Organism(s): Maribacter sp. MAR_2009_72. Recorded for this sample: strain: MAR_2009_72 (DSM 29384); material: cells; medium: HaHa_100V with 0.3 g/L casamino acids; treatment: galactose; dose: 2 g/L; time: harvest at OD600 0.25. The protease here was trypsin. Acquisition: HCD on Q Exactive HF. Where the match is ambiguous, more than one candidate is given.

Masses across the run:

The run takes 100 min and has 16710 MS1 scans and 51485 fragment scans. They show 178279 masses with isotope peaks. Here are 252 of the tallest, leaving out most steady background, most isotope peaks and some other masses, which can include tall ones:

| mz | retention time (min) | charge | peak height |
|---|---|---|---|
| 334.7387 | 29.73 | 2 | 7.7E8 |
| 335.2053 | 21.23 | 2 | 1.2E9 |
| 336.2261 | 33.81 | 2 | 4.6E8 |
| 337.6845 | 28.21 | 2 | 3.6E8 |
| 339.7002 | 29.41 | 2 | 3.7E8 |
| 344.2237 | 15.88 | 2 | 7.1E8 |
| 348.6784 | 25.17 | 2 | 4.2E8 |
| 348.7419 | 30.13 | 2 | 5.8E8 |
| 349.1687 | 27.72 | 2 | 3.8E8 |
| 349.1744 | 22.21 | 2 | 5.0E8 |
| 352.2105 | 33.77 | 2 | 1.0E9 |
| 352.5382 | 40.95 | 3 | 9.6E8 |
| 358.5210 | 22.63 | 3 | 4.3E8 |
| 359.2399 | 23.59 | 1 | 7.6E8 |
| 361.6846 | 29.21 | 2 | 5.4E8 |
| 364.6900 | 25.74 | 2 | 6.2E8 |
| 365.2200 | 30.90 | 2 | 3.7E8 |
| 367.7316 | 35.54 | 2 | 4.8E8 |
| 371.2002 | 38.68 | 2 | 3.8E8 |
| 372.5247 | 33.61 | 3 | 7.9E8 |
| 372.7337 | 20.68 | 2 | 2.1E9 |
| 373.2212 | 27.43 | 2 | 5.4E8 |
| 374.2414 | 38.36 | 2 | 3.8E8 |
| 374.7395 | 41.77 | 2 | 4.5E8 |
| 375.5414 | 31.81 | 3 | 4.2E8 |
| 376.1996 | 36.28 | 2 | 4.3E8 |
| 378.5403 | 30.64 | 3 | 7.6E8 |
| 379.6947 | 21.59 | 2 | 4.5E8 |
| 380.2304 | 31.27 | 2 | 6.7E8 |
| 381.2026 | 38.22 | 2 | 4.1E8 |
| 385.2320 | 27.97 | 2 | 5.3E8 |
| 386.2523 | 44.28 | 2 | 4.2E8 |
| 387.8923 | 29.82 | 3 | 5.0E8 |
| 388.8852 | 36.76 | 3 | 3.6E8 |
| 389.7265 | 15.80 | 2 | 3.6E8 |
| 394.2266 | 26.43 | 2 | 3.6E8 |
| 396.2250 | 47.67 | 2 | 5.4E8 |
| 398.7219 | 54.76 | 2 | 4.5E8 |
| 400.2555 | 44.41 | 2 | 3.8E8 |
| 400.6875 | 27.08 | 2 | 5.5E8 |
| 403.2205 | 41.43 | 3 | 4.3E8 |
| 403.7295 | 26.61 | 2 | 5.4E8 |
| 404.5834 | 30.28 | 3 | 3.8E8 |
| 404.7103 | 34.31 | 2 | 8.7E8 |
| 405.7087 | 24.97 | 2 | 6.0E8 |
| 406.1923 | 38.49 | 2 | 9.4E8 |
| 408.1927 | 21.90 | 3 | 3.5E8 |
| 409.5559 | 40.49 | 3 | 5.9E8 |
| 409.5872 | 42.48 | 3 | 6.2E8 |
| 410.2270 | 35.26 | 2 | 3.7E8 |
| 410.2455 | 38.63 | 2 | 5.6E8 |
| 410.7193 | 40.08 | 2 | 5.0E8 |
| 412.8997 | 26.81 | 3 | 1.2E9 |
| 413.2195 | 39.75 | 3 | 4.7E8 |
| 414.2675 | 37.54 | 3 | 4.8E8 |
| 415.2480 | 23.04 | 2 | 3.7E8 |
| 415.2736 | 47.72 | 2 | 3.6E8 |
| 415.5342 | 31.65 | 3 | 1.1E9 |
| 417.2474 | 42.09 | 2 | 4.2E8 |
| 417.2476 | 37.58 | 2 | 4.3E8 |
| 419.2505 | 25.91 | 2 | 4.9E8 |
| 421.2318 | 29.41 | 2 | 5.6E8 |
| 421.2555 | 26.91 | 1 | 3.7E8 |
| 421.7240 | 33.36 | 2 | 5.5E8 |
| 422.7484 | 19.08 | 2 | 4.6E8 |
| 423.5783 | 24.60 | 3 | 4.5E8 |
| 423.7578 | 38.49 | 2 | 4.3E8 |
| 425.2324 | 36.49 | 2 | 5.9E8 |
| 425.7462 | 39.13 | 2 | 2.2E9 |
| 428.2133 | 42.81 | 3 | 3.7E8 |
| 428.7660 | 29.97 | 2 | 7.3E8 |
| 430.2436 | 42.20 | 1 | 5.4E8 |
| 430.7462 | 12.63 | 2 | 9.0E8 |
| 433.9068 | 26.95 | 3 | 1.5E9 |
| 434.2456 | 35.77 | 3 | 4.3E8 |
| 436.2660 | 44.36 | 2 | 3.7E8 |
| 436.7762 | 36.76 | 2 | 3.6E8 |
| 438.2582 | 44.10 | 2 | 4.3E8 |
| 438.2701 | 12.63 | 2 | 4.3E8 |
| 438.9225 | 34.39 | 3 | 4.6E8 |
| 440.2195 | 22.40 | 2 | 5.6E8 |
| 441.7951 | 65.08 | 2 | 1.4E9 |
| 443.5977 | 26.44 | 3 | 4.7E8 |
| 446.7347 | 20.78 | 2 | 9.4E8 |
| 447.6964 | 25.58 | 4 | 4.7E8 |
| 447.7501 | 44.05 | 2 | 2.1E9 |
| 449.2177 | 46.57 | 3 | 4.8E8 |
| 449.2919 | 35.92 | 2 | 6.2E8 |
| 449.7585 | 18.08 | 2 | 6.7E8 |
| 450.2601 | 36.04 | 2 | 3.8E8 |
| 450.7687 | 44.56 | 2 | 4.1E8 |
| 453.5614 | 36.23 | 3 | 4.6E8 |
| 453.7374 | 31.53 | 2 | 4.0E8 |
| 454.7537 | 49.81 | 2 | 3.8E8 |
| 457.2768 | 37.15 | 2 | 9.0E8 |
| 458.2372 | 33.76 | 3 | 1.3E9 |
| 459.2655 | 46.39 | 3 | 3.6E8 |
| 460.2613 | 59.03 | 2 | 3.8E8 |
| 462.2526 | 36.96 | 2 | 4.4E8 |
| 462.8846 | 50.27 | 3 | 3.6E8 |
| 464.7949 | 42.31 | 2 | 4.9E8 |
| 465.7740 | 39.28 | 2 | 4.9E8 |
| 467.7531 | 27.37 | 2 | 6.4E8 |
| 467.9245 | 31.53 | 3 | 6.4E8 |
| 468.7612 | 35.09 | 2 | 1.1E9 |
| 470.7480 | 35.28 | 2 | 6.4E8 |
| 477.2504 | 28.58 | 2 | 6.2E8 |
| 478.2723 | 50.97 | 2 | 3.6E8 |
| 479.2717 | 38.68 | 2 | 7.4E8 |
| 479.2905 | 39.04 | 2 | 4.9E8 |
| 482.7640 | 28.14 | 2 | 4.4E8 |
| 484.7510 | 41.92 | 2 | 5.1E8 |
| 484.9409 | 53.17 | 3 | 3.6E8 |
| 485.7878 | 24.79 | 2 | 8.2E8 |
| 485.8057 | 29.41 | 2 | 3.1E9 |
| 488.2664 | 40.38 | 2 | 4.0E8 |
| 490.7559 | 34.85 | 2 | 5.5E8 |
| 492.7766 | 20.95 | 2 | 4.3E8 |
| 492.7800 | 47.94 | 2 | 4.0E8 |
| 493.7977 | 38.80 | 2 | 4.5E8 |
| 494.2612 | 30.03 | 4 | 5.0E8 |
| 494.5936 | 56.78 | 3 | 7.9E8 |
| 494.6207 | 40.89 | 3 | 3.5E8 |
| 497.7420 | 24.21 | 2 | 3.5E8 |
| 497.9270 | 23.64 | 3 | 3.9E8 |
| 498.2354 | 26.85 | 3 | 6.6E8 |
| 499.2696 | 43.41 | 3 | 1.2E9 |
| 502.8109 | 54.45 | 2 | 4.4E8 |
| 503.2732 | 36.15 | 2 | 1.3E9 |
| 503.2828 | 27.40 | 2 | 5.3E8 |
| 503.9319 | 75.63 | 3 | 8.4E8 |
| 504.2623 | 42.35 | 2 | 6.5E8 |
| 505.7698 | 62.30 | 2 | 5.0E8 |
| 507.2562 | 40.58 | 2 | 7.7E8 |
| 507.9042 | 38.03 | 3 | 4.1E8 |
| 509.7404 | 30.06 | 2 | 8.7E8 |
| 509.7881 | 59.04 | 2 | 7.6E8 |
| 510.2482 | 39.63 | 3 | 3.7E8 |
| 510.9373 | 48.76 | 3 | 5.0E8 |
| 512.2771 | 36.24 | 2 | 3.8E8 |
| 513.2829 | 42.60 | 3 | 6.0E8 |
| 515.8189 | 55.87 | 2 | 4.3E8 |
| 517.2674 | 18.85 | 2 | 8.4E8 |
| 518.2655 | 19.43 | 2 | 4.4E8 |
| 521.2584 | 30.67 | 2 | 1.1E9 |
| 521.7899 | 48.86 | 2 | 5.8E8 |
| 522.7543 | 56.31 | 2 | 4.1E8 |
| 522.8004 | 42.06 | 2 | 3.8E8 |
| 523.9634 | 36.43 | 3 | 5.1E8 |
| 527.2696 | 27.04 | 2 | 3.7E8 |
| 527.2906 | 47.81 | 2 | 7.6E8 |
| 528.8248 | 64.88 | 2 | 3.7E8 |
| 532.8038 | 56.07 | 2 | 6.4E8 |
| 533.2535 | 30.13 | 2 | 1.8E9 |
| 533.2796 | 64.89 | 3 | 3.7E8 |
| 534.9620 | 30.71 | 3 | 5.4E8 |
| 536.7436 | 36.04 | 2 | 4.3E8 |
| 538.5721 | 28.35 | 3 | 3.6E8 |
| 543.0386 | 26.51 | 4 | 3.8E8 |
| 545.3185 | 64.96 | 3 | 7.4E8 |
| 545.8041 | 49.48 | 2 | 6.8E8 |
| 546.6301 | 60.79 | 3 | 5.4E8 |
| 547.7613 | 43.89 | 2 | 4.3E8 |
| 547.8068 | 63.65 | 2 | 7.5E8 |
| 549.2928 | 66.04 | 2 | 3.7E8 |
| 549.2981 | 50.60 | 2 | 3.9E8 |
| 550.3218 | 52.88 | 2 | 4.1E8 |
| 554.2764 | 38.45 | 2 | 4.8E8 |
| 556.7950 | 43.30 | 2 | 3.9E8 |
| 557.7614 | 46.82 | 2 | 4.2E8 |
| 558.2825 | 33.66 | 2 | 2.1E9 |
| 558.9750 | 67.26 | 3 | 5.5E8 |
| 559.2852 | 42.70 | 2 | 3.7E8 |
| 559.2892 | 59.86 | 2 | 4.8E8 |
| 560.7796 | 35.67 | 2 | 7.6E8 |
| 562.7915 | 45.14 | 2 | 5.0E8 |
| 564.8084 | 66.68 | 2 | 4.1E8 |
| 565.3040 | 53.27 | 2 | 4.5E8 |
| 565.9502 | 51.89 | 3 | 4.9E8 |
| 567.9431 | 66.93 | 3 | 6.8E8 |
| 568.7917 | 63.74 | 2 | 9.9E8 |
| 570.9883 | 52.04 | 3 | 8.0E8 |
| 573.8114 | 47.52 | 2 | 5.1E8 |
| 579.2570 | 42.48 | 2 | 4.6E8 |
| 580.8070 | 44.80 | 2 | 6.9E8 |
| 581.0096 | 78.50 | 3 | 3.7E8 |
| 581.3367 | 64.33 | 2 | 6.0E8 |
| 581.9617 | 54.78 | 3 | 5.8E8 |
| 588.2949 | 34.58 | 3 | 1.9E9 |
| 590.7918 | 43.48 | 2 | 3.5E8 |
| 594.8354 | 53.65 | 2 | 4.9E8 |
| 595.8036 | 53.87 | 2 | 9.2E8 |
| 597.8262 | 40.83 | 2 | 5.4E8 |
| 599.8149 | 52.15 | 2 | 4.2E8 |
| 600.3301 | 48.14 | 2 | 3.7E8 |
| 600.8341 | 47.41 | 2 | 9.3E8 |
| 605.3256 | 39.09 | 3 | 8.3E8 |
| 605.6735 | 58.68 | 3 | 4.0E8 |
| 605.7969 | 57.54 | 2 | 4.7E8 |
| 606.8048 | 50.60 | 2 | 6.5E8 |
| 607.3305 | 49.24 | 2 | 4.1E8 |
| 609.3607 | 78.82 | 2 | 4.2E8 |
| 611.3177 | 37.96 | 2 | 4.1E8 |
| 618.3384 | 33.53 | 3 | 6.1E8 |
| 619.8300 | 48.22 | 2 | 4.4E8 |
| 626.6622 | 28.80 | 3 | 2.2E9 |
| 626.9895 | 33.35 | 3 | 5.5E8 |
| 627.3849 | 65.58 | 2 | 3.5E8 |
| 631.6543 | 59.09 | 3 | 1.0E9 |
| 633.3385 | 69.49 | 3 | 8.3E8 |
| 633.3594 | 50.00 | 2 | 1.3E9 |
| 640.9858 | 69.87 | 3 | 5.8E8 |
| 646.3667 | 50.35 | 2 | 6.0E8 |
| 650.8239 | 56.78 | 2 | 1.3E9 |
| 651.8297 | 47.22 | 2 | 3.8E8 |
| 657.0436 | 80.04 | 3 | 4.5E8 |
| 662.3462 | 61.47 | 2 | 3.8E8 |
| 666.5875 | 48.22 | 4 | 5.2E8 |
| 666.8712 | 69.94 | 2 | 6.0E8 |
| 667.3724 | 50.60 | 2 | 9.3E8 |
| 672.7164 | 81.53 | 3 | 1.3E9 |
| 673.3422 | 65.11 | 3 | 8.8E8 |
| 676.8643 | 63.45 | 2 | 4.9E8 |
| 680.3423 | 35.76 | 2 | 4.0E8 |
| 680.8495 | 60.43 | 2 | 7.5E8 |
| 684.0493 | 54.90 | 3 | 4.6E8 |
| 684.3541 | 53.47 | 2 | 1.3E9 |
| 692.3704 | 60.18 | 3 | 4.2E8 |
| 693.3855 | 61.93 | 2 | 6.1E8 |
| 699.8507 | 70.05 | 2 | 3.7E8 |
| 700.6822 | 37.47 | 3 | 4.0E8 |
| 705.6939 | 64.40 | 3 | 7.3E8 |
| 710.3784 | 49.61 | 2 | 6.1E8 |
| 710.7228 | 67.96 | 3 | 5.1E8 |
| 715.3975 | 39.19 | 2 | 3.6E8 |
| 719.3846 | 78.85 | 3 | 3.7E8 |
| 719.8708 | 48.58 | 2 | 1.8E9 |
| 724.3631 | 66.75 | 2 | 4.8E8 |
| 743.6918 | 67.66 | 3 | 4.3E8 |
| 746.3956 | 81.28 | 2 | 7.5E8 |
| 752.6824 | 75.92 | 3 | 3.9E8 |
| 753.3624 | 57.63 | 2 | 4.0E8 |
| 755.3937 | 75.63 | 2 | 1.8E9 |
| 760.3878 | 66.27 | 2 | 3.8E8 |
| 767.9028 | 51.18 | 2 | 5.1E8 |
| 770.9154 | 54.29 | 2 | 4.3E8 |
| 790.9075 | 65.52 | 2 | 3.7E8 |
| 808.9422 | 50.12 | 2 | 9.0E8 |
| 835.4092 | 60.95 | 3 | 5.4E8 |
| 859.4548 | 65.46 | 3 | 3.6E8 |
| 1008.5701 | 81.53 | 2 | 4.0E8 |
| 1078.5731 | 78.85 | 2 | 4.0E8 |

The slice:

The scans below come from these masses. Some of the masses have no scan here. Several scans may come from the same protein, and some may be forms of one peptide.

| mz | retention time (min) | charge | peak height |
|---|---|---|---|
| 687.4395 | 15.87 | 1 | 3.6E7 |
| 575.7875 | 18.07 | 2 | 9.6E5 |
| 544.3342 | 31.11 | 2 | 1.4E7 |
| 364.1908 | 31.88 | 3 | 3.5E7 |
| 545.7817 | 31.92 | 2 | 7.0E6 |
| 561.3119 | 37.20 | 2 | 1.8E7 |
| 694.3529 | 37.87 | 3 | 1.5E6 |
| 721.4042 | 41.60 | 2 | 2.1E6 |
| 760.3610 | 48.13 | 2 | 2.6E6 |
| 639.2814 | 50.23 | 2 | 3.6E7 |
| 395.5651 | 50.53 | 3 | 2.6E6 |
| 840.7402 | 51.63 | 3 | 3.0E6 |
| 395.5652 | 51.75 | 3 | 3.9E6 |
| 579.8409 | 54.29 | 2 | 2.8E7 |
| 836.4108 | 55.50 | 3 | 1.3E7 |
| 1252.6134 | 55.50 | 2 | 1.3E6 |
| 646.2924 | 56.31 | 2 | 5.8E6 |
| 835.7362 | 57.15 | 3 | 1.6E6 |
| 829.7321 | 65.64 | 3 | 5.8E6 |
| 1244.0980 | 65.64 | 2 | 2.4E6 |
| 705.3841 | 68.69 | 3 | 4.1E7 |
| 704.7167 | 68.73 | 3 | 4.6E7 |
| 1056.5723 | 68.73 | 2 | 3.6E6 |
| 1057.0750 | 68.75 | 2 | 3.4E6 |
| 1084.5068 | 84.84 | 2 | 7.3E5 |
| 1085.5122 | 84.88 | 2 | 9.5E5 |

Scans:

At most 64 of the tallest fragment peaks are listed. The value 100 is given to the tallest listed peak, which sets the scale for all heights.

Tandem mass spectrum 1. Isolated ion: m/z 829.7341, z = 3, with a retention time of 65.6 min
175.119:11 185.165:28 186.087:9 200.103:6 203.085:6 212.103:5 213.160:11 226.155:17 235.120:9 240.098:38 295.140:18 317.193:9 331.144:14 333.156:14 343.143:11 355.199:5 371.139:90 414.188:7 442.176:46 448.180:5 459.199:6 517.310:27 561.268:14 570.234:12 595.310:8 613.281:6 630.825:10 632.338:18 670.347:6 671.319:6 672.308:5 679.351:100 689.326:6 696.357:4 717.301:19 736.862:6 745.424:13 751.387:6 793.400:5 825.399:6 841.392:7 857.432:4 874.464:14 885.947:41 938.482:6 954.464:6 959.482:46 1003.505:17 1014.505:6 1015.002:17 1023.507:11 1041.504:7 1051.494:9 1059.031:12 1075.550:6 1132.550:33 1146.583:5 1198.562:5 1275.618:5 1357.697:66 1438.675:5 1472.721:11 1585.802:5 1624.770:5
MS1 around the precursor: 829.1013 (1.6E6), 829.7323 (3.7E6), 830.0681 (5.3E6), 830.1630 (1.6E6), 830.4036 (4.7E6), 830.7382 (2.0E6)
Fragment ions: y1 +R = 175.119, y3 +AA = 317.193, y5 +SI = 517.310, y6 +D = 632.338, y7 +L = 745.424, y8 +E = 874.464, y9 +E = 1003.505, y10 +E = 1132.550, y11²⁺ +K = 630.825, y12 +P = 1357.697, y12²⁺ = 679.351, y13 +D = 1472.721, y13²⁺ = 736.862, y14 +L = 1585.802, y14²⁺ = 793.400, y15²⁺ +Q = 857.432, y16²⁺ +G = 885.947, y17²⁺ +F = 959.482, y18²⁺ +Q = 1023.507, y19²⁺ +A = 1059.031, b2 +[Gln->pyro-Glu]-QQ = 240.098, b3 +M = 371.139, b4 +A = 442.176, b5 +Q = 570.234, b6 +F = 717.301, y12-H2O²⁺ = 670.347, y18-H2O²⁺ = 1014.505, y18-NH3²⁺ = 1015.002, a2 = 212.103, a3 = 343.143, internal GQ = 186.087, internal AQ = 200.103, internal MA = 203.085, internal PK = 226.155, internal QMA = 331.144, internal QFG = 333.156, internal PKE = 355.199, internal QMAQ = 459.199, internal PKEEE = 613.281
Rank 1: [Gln->pyro-Glu]-QQMAQFGQLDPKEEELDSIAAR - firm

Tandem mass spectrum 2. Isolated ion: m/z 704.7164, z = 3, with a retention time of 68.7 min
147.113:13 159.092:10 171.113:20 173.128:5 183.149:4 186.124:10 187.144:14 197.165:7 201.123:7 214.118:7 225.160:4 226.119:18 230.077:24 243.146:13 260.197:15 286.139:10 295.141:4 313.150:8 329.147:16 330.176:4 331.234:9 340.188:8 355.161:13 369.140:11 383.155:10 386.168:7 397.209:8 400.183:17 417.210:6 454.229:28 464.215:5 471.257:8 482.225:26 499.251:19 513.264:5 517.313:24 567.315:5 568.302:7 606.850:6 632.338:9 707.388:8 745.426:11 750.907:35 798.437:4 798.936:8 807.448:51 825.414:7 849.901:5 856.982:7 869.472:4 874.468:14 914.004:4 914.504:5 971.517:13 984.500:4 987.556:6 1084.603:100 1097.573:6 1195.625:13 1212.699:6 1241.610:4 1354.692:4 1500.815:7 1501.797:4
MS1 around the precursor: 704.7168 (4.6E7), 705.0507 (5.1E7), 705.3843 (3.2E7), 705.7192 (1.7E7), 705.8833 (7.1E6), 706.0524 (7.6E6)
Fragment ions: y1 +K = 147.113, y2 +L = 260.197, y3 +A = 331.234, y4 +W = 517.313, y5 +D = 632.338, y6 +L = 745.426, y7 +E = 874.468, y8 +I = 987.556, y9 +P = 1084.603, y10 +K = 1212.699, y10²⁺ = 606.850, y12²⁺ +SN = 707.388, y13 +S = 1500.815, y13²⁺ = 750.907, y14²⁺ +I = 807.448, y15²⁺ +V = 856.982, y16²⁺ +N = 914.004, y17²⁺ +D = 971.517, b2 +GL = 171.113, b3 +D = 286.139, b4 +N = 400.183, b5 +V = 499.251, y14-H2O²⁺ = 798.437, y14-NH3²⁺ = 798.936, b4-NH3 = 383.155, b5-NH3 = 482.225, a5 = 471.257, internal IS-CO = 173.128, internal NV-CO = 186.124, internal IS = 201.123, internal NV = 214.118, internal DN = 230.077, internal NK = 243.146, internal DNV = 329.147, internal SNK = 330.176, internal PIE = 340.188, internal SSNK = 417.210, imm. W = 159.092, y16²⁺ 13C = 914.504
Rank 1: GLDNVISSNKPIELDWALK - firm

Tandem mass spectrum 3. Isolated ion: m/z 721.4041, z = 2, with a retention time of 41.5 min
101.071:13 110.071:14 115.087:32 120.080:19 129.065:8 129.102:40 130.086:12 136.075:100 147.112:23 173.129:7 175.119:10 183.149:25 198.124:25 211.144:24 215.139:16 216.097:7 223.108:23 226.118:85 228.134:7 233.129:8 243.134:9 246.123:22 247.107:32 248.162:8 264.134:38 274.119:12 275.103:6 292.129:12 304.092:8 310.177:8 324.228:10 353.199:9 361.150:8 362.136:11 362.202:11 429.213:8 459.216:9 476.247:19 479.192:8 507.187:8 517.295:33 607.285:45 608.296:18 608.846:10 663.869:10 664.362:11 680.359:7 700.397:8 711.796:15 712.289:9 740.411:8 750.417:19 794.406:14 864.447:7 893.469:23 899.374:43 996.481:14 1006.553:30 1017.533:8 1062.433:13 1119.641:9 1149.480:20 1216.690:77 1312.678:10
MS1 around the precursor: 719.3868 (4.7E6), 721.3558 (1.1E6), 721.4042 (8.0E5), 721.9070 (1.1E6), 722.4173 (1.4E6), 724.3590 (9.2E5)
Fragment ions: y1 +K = 147.112, y5 = 517.295, y6 +Y = 680.359, y7 +N = 794.406, y8 +V = 893.469, y9 +I = 1006.553, y10 +I = 1119.641, y11 +P = 1216.690, y11²⁺ = 608.846, b2 +PQ = 226.118, y1-H2O = 129.102, y1-NH3 = 130.086, y12-H2O²⁺ = 663.869, y12-NH3²⁺ = 664.362, a2 = 198.124, internal PII = 324.228, internal PIIVNY = 700.397, imm. Q = 101.071, imm. Y = 136.075
Rank 1: PQPIIVNYPTTAK - firm

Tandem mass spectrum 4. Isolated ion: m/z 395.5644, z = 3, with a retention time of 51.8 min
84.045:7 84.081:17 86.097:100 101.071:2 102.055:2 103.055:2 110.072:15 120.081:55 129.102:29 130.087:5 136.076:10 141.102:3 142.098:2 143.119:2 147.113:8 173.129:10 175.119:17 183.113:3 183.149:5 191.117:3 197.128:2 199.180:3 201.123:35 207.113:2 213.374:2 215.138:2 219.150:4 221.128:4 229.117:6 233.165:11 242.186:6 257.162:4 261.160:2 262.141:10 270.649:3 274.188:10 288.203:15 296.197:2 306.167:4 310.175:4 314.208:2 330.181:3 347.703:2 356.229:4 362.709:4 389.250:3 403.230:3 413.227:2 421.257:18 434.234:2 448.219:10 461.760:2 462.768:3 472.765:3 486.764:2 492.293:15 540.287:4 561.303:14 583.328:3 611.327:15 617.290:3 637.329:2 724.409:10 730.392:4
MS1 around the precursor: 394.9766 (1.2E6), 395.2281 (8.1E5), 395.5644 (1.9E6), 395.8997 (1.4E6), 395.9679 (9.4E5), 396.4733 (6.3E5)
Fragment ions: y1 +R = 175.119, y2 +L = 288.203, y3 +D = 403.230, y4 +H = 540.287, y4²⁺ = 270.649, y5 +A = 611.327, y5²⁺ = 306.167, y6 +I = 724.409, y6²⁺ = 362.709, y8²⁺ +SL = 462.768, b2 +LF = 261.160, b3-H2O = 330.181, a2 = 233.165, internal SL-CO = 173.129, internal SL-H2O = 183.113, internal SL = 201.123, internal DL = 229.117, internal SLI-H2O = 296.197, internal SLI = 314.208, imm. L/I = 86.097, imm. H = 110.072, imm. F = 120.081
Rank 1: LFSLIAHDLR - good or LFSIIAHDLR - speculative

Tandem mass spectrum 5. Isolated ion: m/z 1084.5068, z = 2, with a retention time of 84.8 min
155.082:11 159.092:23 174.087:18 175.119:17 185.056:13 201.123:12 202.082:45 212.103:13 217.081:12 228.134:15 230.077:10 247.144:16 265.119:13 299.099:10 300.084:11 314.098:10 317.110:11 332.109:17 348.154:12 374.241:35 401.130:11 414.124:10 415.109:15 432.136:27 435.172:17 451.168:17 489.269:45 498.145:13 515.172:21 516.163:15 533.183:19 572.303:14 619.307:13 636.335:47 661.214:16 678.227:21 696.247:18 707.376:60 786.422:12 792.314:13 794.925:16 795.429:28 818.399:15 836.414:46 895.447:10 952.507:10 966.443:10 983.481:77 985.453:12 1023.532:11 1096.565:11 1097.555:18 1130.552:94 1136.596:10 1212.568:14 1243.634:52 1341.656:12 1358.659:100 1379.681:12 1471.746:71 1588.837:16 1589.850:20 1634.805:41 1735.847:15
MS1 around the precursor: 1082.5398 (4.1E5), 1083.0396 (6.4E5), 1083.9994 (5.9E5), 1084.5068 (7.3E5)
Fragment ions: y3 +NIK = 374.241, y4 +D = 489.269, y5 +F = 636.335, y6 +A = 707.376, y7 +E = 836.414, y8 +F = 983.481, y9 +F = 1130.552, y10 +L = 1243.634, y11 +D = 1358.659, y12 +L = 1471.746, y13 +Y = 1634.805, y14 +T = 1735.847, b2 +NS = 202.082, b3 +D = 317.110, b4 +D = 432.136, b5 +T = 533.183, b6 +Y = 696.247, y5-NH3 = 619.307, y7-H2O = 818.399, b2-NH3 = 185.056, b3-H2O = 299.099, b3-NH3 = 300.084, b4-H2O = 414.124, b4-NH3 = 415.109, b5-H2O = 515.172, b5-NH3 = 516.163, b7-NH3 = 792.314, a2 = 174.087, internal DT = 217.081, internal NI = 228.134, internal DN = 230.077, internal TY = 265.119, internal DDT-H2O = 314.098, internal DDT = 332.109, internal FEA = 348.154
Rank 1: NSDDTYLDLFFEAFDNIK selected as M+1 - firm

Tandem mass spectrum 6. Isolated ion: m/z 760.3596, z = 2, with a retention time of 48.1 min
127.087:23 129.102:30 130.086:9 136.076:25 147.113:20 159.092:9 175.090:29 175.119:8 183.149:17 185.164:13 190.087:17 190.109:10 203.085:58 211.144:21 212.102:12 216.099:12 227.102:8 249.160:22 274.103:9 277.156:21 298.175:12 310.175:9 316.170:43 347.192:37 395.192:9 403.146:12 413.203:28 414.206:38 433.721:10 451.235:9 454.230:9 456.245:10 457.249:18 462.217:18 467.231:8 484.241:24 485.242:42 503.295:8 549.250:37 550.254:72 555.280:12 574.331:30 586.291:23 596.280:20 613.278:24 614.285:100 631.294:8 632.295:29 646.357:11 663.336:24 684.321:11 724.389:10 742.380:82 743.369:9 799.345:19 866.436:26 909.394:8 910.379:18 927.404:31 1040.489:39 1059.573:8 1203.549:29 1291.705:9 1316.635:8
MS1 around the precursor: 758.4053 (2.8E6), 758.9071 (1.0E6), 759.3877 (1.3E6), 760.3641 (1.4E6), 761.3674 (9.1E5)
Fragment ions: y1 +K = 147.113, y2 +Y = 310.175, y4 +GS = 454.230, y5 +T = 555.280, y6 +E = 684.321, y7 +D = 799.345, y8 +Q = 927.404, y9 +I = 1040.489, y10 +Y = 1203.549, y11 +L = 1316.635, b2 +AM = 203.085, b3 +L = 316.170, y1-H2O = 129.102, y1-NH3 = 130.086, y8-H2O = 909.394, y8-NH3 = 910.379, a2 = 175.090, internal DETG = 403.146, imm. Y = 136.076
Rank 1: AMLYIQDETGSYK selected as M+1 - firm

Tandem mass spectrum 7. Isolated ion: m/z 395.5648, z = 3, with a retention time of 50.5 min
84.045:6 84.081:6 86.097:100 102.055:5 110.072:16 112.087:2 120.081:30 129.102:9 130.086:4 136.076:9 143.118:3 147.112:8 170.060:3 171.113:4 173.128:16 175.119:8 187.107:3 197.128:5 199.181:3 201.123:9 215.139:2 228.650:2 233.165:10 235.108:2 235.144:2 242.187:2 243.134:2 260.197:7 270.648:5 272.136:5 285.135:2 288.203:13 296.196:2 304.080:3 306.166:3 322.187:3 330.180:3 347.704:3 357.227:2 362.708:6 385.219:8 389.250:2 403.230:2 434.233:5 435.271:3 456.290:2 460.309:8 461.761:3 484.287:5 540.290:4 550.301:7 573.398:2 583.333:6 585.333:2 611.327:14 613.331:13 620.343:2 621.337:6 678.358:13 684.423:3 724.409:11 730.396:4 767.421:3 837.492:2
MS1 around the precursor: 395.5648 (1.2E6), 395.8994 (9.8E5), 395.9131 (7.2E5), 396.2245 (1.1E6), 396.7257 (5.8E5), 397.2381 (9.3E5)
The same precursor as scan 4. Shared peaks include scan 4's y2, y3, y4, y4²⁺, y5, y5²⁺, y6 and y6²⁺.
Fragment ions: y1 +R = 175.119, y2 +L = 288.203, y3 +D = 403.230, y4 +H = 540.290, y4²⁺ = 270.648, y5 +A = 611.327, y5²⁺ = 306.166, y6 +I = 724.409, y6²⁺ = 362.708, y7 +L = 837.492, y3-H2O = 385.219, b3-H2O = 330.180, a2 = 233.165, internal SL-CO = 173.128, internal SL = 201.123, internal FS = 235.108, imm. L/I = 86.097, imm. H = 110.072, imm. R-NH3 = 112.087, imm. F = 120.081
Rank 1: LFSLIAHDLR - good or LFSIIAHDLR - speculative
Probably mixed in: LGADLFR [z=2] - b2 = 171.113, y2 = 322.187, y3 = 435.271, y4 = 550.301, y5 = 621.337, y6 = 678.358

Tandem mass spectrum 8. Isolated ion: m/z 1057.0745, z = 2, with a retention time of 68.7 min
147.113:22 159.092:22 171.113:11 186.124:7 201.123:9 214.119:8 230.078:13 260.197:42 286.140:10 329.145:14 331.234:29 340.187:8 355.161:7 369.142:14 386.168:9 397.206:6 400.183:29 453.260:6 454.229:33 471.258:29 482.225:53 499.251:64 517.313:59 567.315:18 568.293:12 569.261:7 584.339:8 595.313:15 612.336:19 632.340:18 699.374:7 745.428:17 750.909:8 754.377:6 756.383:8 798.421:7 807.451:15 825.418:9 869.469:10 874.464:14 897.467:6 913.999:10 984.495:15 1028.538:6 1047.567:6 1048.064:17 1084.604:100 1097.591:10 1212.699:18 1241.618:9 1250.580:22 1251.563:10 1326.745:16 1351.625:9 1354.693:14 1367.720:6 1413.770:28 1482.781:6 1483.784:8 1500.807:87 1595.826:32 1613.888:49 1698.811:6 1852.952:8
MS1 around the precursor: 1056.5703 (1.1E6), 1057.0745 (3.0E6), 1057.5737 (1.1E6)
Fragment ions: y1 +K = 147.113, y2 +L = 260.197, y3 +A = 331.234, y4 +W = 517.313, y5 +D = 632.340, y6 +L = 745.428, y7 +E = 874.464, y9 +PI = 1084.604, y10 +K = 1212.699, y11 +N = 1326.745, y12 +S = 1413.770, y13 +S = 1500.807, y13²⁺ = 750.909, y14 +I = 1613.888, y14²⁺ = 807.451, y16²⁺ +NV = 913.999, b2 +GL = 171.113, b3 +D = 286.140, b4 +N = 400.183, b5 +V = 499.251, b6 +I = 612.336, b7 +S = 699.374, b10 +SNK = 1028.538, b13 +PIE = 1367.720, b15 +LD = 1595.826, b15²⁺ = 798.421, b17 +WA = 1852.952, y13-H2O = 1482.781, y13-NH3 = 1483.784, b5-NH3 = 482.225, b6-NH3 = 595.313, a5 = 471.258, a6 = 584.339, precursor-H2O²⁺ = 1047.567, precursor-NH3²⁺ = 1048.064, internal NV-CO = 186.124, internal IS = 201.123, internal NV = 214.119, internal DN = 230.078, internal DNV = 329.145, internal PIE = 340.187, internal PIELDW = 754.377, imm. W = 159.092
Rank 1: GLDNVISSNKPIELDWALK selected as M+1 - firm

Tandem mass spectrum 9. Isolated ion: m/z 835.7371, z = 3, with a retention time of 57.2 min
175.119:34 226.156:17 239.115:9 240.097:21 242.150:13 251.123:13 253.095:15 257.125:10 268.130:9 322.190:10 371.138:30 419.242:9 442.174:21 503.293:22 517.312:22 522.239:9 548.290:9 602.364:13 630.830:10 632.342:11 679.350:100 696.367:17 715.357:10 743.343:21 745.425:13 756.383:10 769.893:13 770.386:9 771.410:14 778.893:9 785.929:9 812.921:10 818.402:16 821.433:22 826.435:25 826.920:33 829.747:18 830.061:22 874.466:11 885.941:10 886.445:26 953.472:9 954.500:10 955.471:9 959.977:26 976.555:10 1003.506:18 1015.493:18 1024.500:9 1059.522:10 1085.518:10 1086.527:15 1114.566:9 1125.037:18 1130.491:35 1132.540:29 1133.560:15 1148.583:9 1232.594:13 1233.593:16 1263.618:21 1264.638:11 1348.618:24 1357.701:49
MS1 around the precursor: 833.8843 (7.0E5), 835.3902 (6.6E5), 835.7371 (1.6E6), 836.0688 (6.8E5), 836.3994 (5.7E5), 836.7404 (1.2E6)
Against scan 1, the neutral mass is about 18.01 Da heavier. The peaks in common include that scan's y6, y7, y8, y9, y10, y11²⁺, y12 and y12²⁺.
Fragment ions: y1 +R = 175.119, y5 = 517.312, y6 +D = 632.342, y7 +L = 745.425, y8 +E = 874.466, y9 +E = 1003.506, y10 +E = 1132.540, y11²⁺ +K = 630.830, y12 +P = 1357.701, y12²⁺ = 679.350, y16²⁺ = 886.445, y17²⁺ +F = 959.977, y19²⁺ +AQ = 1059.522, y20²⁺ +M = 1125.037, b2 +QQ = 257.125, y18-NH3²⁺ = 1015.493, b2-H2O = 239.115, b2-NH3 = 240.097, b3-NH3 = 371.138, b4-NH3 = 442.174, b10-H2O = 1130.491, b13-NH3²⁺ = 743.343, precursor-H2O³⁺ = 829.747, precursor-NH3³⁺ = 830.061, internal PK = 226.156
Rank 1: QQMAQFGQ[Deamidated]LDPKEEELDSIAAR - good

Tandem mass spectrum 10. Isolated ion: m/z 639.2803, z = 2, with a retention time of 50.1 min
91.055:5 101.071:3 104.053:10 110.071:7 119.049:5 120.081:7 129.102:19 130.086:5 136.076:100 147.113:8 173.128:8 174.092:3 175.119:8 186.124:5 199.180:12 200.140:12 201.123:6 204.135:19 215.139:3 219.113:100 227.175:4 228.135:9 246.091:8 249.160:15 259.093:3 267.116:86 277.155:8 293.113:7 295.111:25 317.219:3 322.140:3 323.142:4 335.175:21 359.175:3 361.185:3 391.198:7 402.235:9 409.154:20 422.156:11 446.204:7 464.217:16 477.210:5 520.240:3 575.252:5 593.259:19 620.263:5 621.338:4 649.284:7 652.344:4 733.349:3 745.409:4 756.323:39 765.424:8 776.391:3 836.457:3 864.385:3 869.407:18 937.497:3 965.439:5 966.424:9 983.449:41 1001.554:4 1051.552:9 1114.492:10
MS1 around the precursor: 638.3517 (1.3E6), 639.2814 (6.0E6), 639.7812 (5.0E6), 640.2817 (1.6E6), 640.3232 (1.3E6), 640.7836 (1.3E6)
Fragment ions: y1 +K = 147.113, y2 +G = 204.135, y3 +M = 335.175, y4 +E = 464.217, y5 +E = 593.259, y6 +Y = 756.323, y7 +L = 869.407, y8 +N = 983.449, y9 +M = 1114.492, b2 +YM = 295.111, b3 +N = 409.154, y1-H2O = 129.102, y1-NH3 = 130.086, y2-H2O = 186.124, y4-H2O = 446.204, y5-H2O = 575.252, y8-H2O = 965.439, y8-NH3 = 966.424, a2 = 267.116, internal NL-CO = 200.140, internal NL = 228.135, internal MN = 246.091, internal LY-CO = 249.160, internal EE = 259.093, internal LY = 277.155, internal YE = 293.113, internal MNL = 359.175, internal NLY = 391.198, internal YEE = 422.156, internal NLYE = 520.240, imm. M = 104.053, imm. Y = 136.076
Rank 1: YMNLYEEMGK - firm

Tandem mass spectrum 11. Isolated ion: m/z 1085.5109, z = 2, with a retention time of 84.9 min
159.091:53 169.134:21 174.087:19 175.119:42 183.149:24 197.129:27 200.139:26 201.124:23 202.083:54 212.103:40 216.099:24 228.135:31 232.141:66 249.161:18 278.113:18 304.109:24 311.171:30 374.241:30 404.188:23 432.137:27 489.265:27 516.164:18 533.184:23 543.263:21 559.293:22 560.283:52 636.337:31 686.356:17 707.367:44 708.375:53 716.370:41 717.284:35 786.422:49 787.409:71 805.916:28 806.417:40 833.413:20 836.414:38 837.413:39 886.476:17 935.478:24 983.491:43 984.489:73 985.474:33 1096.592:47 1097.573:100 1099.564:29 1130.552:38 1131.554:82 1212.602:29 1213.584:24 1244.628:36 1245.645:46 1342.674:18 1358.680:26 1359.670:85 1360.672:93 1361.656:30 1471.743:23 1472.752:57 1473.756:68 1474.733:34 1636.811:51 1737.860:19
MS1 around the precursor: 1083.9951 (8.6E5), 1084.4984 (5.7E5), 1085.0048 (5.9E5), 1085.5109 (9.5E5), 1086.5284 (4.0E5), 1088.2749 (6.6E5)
Fragment ions: y3 +NIK = 374.241, y4 +D = 489.265, y5 +F = 636.337, y6 +A = 707.367, y7 +E = 836.414, y8 +F = 983.491, y9 +F = 1130.552, y11 +DL = 1358.680, y12 +L = 1471.743, b2 +NS = 202.083, b4 +DD = 432.137, b5 +T = 533.184, b5-NH3 = 516.164, a2 = 174.087, y6 13C = 708.375, y7 13C = 837.413, y8 13C = 984.489, y9 13C = 1131.554, y12 13C = 1472.752, y12 13C2 = 1473.756
Rank 1: NSDDTYLDLFFEAFDNIK selected as M+3 - good

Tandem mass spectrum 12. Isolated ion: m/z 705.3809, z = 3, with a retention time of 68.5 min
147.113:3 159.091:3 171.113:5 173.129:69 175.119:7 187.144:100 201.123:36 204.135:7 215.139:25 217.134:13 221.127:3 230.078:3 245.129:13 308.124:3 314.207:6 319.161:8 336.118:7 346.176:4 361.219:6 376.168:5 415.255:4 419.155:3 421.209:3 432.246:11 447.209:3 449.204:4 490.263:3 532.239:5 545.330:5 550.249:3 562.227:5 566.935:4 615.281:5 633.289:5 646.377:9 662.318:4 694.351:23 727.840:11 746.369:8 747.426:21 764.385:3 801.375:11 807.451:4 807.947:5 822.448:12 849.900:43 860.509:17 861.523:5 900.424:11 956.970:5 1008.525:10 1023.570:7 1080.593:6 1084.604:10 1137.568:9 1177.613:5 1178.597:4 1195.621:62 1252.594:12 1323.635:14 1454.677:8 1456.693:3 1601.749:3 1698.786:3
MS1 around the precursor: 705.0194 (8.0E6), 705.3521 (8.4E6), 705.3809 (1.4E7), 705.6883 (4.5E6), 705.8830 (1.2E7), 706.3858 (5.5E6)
Fragment ions: y1 +K = 147.113, y9 = 1084.604, y14²⁺ = 807.451, b2 +GL = 171.113, y3-NH3 = 314.207, imm. W = 159.091, y14²⁺ 13C = 807.947
Rank 1: GLDN[Deamidated]VISSNKPIELDWALK selected as M+1 - speculative or GLDNVISSNKPIELDWALK selected as M+2 - speculative or GLDNVISSN[Deamidated]KPIELDWALK selected as M+1 - speculative

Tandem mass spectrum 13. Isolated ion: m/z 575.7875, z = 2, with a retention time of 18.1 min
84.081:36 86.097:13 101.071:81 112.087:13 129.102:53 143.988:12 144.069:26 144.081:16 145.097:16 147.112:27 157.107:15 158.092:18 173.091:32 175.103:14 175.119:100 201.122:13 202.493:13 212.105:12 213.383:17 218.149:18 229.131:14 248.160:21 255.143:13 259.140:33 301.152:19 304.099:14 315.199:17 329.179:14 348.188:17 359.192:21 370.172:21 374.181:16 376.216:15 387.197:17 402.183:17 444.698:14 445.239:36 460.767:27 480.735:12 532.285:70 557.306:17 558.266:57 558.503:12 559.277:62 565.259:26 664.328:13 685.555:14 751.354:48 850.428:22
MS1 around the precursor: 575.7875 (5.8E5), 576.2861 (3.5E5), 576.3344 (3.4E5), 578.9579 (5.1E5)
Fragment ions: y1 +R = 175.119, y5 = 565.259, y6 +V = 664.328, y7 +S = 751.354, y8 +V = 850.428, b2 +TA = 173.091, b3 +Q = 301.152, y1-H2O = 157.107, y1-NH3 = 158.092, y9-H2O²⁺ = 480.735, a2 = 145.097, imm. Q = 101.071, imm. R-NH3 = 112.087
Rank 1: TAQVSVTSSDR - good

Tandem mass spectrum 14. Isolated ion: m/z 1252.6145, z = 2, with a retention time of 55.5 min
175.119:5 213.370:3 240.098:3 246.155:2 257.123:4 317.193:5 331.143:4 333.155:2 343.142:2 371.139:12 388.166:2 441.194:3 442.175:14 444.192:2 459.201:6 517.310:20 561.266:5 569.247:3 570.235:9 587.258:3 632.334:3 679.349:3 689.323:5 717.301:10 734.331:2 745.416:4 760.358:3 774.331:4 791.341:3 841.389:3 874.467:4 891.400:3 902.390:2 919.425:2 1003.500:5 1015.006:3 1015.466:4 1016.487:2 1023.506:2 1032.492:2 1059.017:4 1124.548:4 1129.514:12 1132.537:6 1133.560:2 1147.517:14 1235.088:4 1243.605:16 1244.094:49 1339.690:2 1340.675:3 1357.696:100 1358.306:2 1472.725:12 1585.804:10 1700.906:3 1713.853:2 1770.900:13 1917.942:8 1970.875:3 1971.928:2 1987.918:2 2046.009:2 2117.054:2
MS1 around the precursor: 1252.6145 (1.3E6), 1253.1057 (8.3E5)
Against scan 9, the neutral mass is about 0.98 Da lighter. The peaks in common include scan 9's y5, y6, y7, y8, y9, y10, y12 and y12²⁺. Moved by the same mass, divided by the ion's charge: scan 9's y19²⁺ to 1059.017, y20²⁺ to 1124.548.
Fragment ions: y1 +R = 175.119, y2 +A = 246.155, y3 +A = 317.193, y5 +SI = 517.310, y6 +D = 632.334, y7 +L = 745.416, y8 +E = 874.467, y9 +E = 1003.500, y10 +E = 1132.537, y12 +PK = 1357.696, y12²⁺ = 679.349, y13 +D = 1472.725, y14 +L = 1585.804, y15 +Q = 1713.853, y16 +G = 1770.900, y17 +F = 1917.942, y18 +Q = 2046.009, y18²⁺ = 1023.506, y19 +A = 2117.054, y19²⁺ = 1059.017, y20²⁺ +M = 1124.548, b2 +QQ = 257.123, b3 +M = 388.166, b4 +A = 459.201, b5 +Q = 587.258, b6 +F = 734.331, b7 +G = 791.341, b8 +Q = 919.425, b9 +L = 1032.492, b10 +D = 1147.517, b17 = 1987.918, y12-H2O = 1339.690, y12-NH3 = 1340.675, y18-NH3²⁺ = 1015.006, b2-NH3 = 240.098, b3-NH3 = 371.139, b4-H2O = 441.194, b4-NH3 = 442.175, b5-H2O = 569.247, b5-NH3 = 570.235, b6-NH3 = 717.301, b7-NH3 = 774.331, b8-NH3 = 902.390, b9-NH3 = 1015.466, b10-H2O = 1129.514, b17-NH3 = 1970.875, precursor-H2O²⁺ = 1243.605, precursor-NH3²⁺ = 1244.094, internal QMA = 331.143, internal QFG = 333.155
Rank 1: QQMAQFGQLDPKEEELDSIAAR - firm

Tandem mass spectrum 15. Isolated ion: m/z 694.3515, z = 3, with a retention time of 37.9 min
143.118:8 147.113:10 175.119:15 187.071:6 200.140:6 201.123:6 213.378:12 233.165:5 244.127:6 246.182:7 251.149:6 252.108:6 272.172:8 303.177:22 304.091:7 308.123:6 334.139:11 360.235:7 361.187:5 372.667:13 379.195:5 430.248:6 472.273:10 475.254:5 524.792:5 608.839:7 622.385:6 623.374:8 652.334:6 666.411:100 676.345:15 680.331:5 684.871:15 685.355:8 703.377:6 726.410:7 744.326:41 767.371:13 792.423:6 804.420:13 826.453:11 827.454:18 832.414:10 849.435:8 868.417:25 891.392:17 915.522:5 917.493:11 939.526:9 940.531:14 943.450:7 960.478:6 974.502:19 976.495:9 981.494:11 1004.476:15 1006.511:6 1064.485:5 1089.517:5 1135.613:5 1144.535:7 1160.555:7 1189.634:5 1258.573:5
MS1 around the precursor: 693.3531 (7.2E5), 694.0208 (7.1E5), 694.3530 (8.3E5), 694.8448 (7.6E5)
Fragment ions: y1 +R = 175.119, y2 +Q = 303.177, y6 = 744.326, y6²⁺ = 372.667, y7 +F = 891.392, y8 +L = 1004.476, y10 +GV = 1160.555, b2 +KA = 200.140, b7 = 792.423, b4-H2O = 430.248, b9-NH3 = 960.478
Rank 1: KATFTDKQGVLFPDNDQR selected as M+1 - good or KATFTDKQ[Deamidated]GVLFPDNDQR - speculative

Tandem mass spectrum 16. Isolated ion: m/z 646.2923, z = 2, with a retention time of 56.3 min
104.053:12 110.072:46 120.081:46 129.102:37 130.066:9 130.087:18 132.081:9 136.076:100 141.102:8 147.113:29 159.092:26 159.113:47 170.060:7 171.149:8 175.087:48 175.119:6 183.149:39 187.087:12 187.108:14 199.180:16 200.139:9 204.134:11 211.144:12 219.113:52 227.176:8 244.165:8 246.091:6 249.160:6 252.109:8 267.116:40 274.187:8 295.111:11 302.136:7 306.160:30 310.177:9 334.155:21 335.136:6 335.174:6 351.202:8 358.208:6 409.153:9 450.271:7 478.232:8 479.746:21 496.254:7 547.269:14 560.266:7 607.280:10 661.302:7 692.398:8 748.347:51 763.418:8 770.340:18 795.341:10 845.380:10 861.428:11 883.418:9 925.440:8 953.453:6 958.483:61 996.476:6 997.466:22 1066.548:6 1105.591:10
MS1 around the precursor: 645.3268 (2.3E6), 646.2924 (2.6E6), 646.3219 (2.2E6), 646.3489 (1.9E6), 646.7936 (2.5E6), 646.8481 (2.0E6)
Compared with scan 10, this peptide measures about 14.02 Da heavier. Shared peaks include that scan's b2, b3, y1, y2 and y3. Moved by the same mass: that scan's y4 to 478.232, y5 to 607.280, y6 to 770.340, y7 to 883.418, y8 to 997.466.
Fragment ions: y1 +K = 147.113, y2 +G = 204.134, y3 +M = 335.174, y4 +E[Methyl] = 478.232, y5 +E = 607.280, y6 +Y = 770.340, y7 +L = 883.418, y8 +N = 997.466, b2 +YM = 295.111, b3 +N = 409.153, y1-H2O = 129.102, y1-NH3 = 130.087, y2-NH3 = 187.108, a2 = 267.116, imm. M = 104.053, imm. Y = 136.076
Rank 1: YMNLYEE[Methyl]MGK - good

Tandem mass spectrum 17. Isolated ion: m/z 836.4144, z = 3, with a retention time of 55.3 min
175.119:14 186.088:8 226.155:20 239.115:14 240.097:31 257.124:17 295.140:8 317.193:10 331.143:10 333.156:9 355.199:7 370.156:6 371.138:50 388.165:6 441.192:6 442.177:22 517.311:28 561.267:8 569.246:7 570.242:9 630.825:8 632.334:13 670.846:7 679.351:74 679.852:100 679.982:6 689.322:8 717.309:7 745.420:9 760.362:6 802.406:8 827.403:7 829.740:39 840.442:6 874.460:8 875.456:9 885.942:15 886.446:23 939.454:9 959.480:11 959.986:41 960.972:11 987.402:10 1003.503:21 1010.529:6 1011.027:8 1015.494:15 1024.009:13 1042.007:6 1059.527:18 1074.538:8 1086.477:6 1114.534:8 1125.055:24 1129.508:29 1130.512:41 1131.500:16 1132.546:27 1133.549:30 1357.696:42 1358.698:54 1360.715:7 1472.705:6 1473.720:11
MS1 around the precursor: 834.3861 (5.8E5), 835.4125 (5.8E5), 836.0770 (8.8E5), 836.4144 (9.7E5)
Fragment ions: y1 +R = 175.119, y3 +AA = 317.193, y5 +SI = 517.311, y6 +D = 632.334, y7 +L = 745.420, y8 +E = 874.460, y9 +E = 1003.503, y10 +E = 1132.546, y11²⁺ +K = 630.825, y12 +P = 1357.696, y12²⁺ = 679.351, y16²⁺ = 885.942, y17²⁺ +F = 959.480, b2 +QQ = 257.124, b3 +M = 388.165, y10-H2O = 1114.534, b2-H2O = 239.115, b2-NH3 = 240.097, b3-H2O = 370.156, b3-NH3 = 371.138, b4-H2O = 441.192, b4-NH3 = 442.177, b5-H2O = 569.246, b6-NH3 = 717.309, b10-H2O = 1129.508, internal GQ = 186.088, internal PK = 226.155, internal QMA = 331.143, internal QFG = 333.156, internal PKE = 355.199, y12²⁺ 13C = 679.852, y8 13C = 875.456, y16²⁺ 13C = 886.446, y17²⁺ 13C = 959.986, b10-H2O 13C = 1130.512, y10 13C = 1133.549, y12 13C = 1358.698
Rank 1: QQMAQFGQLDPKEEELDSIAAR selected as M+3 - fair or QQMAQFGQ[Deamidated]LDPKEEELDSIAAR selected as M+2 - speculative

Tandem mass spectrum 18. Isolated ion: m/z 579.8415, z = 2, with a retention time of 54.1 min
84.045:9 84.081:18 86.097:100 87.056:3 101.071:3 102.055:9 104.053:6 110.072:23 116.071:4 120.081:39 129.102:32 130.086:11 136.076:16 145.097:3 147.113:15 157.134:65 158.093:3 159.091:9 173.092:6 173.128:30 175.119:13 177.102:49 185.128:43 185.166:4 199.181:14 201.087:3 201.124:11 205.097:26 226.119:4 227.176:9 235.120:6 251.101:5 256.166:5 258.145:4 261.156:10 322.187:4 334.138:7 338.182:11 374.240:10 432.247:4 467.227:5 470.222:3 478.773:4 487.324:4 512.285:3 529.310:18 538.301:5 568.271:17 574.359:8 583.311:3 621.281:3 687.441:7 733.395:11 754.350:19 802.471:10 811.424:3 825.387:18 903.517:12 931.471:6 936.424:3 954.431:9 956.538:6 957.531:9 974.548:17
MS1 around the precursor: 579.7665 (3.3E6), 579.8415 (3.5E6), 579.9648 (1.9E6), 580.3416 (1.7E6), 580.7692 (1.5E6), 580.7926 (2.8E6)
Fragment ions: y1 +K = 147.113, y2 +N = 261.156, y3 +L = 374.240, y4 +I = 487.324, y5 +S = 574.359, y6 +L = 687.441, y7 +D = 802.471, y8 +T = 903.517, y9 +A = 974.548, b2 +AL = 185.128, b3 +A = 256.166, y1-H2O = 129.102, y1-NH3 = 130.086, y9-H2O = 956.538, y9-NH3 = 957.531, y9-H2O²⁺ = 478.773, a2 = 157.134, imm. K-NH3 = 84.081, imm. L/I = 86.097, imm. N = 87.056
Rank 1: ALATDLSILNK - firm
Probably mixed in: GFEAWTEYR [z=2] - y1 = 175.119, b2 = 205.097, b3 = 334.138, y2 = 338.182, y3 = 467.227, y4 = 568.271, y5 = 754.350, y6 = 825.387, y7 = 954.431

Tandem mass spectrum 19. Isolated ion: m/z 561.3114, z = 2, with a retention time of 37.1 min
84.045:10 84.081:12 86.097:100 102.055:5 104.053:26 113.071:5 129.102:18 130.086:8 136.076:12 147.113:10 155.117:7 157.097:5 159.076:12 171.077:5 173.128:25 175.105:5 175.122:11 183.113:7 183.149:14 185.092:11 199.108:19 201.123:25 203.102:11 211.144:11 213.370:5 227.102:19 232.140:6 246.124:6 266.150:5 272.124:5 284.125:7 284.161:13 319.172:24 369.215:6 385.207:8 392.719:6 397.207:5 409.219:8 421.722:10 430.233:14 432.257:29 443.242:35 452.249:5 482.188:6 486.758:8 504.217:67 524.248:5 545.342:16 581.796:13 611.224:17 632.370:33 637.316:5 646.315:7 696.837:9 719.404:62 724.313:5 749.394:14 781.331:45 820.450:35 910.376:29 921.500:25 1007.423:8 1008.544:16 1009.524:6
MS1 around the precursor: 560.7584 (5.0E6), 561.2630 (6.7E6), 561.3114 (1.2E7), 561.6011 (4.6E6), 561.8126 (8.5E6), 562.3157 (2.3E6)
Fragment ions: y1 +R = 175.122, y2 +G = 232.140, y3 +S = 319.172, y4 +L = 432.257, y5 +L = 545.342, y6 +S = 632.370, y7 +S = 719.404, y8 +T = 820.450, y9 +T = 921.500, y10 +S = 1008.544, b2 +LS = 201.123, y9-H2O²⁺ = 452.249, b2-H2O = 183.113, b3-H2O = 284.161, b4-H2O = 385.207, a2 = 173.128, internal TT-H2O = 185.092, internal TT = 203.102, imm. L/I = 86.097
Rank 1: LSTTSSLLSGR - firm

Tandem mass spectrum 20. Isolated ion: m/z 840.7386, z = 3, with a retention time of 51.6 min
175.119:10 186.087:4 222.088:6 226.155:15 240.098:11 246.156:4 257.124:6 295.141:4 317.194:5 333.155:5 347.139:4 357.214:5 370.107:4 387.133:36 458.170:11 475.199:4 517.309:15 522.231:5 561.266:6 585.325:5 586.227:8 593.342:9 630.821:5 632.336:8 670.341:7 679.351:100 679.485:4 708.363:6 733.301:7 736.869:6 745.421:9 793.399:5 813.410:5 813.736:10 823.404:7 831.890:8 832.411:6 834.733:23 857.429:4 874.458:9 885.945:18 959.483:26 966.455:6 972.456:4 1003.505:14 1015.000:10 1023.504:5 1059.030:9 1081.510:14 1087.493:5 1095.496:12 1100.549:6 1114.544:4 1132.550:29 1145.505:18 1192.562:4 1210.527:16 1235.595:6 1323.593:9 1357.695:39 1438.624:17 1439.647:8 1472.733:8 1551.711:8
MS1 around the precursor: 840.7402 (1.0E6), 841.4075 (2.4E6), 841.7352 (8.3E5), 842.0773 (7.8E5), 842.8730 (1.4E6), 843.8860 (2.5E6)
Relative to scan 14, the neutral mass is about 15.98 Da heavier. Recurring here: that scan's y8, y9, y10, y12, y12²⁺, y13, y18²⁺ and y19²⁺.
Fragment ions: y1 +R = 175.119, y2 +A = 246.156, y3 +A = 317.194, y5 +SI = 517.309, y6 +D = 632.336, y7 +L = 745.421, y8 +E = 874.458, y9 +E = 1003.505, y10 +E = 1132.550, y11²⁺ +K = 630.821, y12 +P = 1357.695, y12²⁺ = 679.351, y13 +D = 1472.733, y13²⁺ = 736.869, y14²⁺ +L = 793.399, y15²⁺ +Q = 857.429, y16²⁺ +G = 885.945, y17²⁺ +F = 959.483, y18²⁺ +Q = 1023.504, y19²⁺ +A = 1059.030, b2 +QQ = 257.124, b4 +M[Oxidation]A = 475.199, y10-H2O = 1114.544, y12-H2O²⁺ = 670.341, y18-NH3²⁺ = 1015.000, b2-NH3 = 240.098, b3-NH3 = 387.133, b4-NH3 = 458.170, b5-NH3 = 586.227, b6-NH3 = 733.301, b10-H2O = 1145.505, precursor-H2O³⁺ = 834.733, internal GQ = 186.087, internal PK = 226.155, internal QFG = 333.155, internal QM[Oxidation]A = 347.139
Rank 1: QQM[Oxidation]AQFGQLDPKEEELDSIAAR - firm

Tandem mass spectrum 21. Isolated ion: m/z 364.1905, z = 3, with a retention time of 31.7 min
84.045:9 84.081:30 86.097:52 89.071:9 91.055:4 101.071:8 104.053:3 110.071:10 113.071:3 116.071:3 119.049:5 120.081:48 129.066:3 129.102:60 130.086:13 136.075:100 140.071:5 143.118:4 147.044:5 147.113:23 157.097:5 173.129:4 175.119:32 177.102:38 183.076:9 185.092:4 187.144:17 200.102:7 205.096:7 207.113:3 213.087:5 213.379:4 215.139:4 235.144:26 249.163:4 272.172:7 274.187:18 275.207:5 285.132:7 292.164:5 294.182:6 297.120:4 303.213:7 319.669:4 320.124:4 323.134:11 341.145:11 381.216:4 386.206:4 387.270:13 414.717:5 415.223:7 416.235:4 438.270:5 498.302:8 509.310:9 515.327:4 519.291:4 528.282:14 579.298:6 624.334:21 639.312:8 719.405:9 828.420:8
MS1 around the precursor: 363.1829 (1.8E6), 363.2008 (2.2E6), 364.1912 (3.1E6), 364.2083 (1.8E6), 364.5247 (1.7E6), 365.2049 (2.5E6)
Fragment ions: y1 +K = 147.113, y2 +K = 275.207, y3 +Y = 438.270, y4 +A = 509.310, y5 +D = 624.334, y6²⁺ +F = 386.206, y7 +G = 828.420, y7²⁺ = 414.717, y1-H2O = 129.102, y1-NH3 = 130.086, a2 = 235.144, a3 = 292.164, internal GFD = 320.124, imm. K-NH3 = 84.081, imm. F = 120.081, imm. Y = 136.075
Rank 1: YVGFDAYKK - firm

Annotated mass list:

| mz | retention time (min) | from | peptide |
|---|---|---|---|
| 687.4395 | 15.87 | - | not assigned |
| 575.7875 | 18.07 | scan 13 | TAQVSVTSSDR |
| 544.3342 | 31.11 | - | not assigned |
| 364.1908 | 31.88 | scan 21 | YVGFDAYKK |
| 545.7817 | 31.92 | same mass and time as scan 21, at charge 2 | YVGFDAYKK |
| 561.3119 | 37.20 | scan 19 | LSTTSSLLSGR |
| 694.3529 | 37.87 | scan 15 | KATFTDKQGVLFPDNDQR selected as M+1 |
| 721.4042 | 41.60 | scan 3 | PQPIIVNYPTTAK |
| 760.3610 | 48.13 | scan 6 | AMLYIQDETGSYK selected as M+1 |
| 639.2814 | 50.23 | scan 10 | YMNLYEEMGK |
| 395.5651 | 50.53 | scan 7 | LFSLIAHDLR |
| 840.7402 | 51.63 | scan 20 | QQM[Oxidation]AQFGQLDPKEEELDSIAAR |
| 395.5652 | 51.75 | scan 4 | LFSLIAHDLR |
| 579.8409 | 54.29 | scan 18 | ALATDLSILNK |
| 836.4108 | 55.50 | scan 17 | QQMAQFGQLDPKEEELDSIAAR selected as M+3 (uncertain) |
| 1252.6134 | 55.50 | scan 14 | QQMAQFGQLDPKEEELDSIAAR |
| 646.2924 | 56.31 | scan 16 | YMNLYEE[Methyl]MGK |
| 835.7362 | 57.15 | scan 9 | QQMAQFGQ[Deamidated]LDPKEEELDSIAAR |
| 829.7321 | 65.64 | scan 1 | [Gln->pyro-Glu]-QQMAQFGQLDPKEEELDSIAAR |
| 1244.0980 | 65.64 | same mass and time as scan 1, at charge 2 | [Gln->pyro-Glu]-QQMAQFGQLDPKEEELDSIAAR |
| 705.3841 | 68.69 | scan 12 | GLDN[Deamidated]VISSNKPIELDWALK selected as M+1 (only a guess) |
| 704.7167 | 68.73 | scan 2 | GLDNVISSNKPIELDWALK |
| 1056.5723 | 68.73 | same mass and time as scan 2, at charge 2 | GLDNVISSNKPIELDWALK |
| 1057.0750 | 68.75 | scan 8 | GLDNVISSNKPIELDWALK selected as M+1 |
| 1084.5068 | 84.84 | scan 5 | NSDDTYLDLFFEAFDNIK selected as M+1 |
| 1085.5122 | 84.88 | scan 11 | NSDDTYLDLFFEAFDNIK selected as M+3 |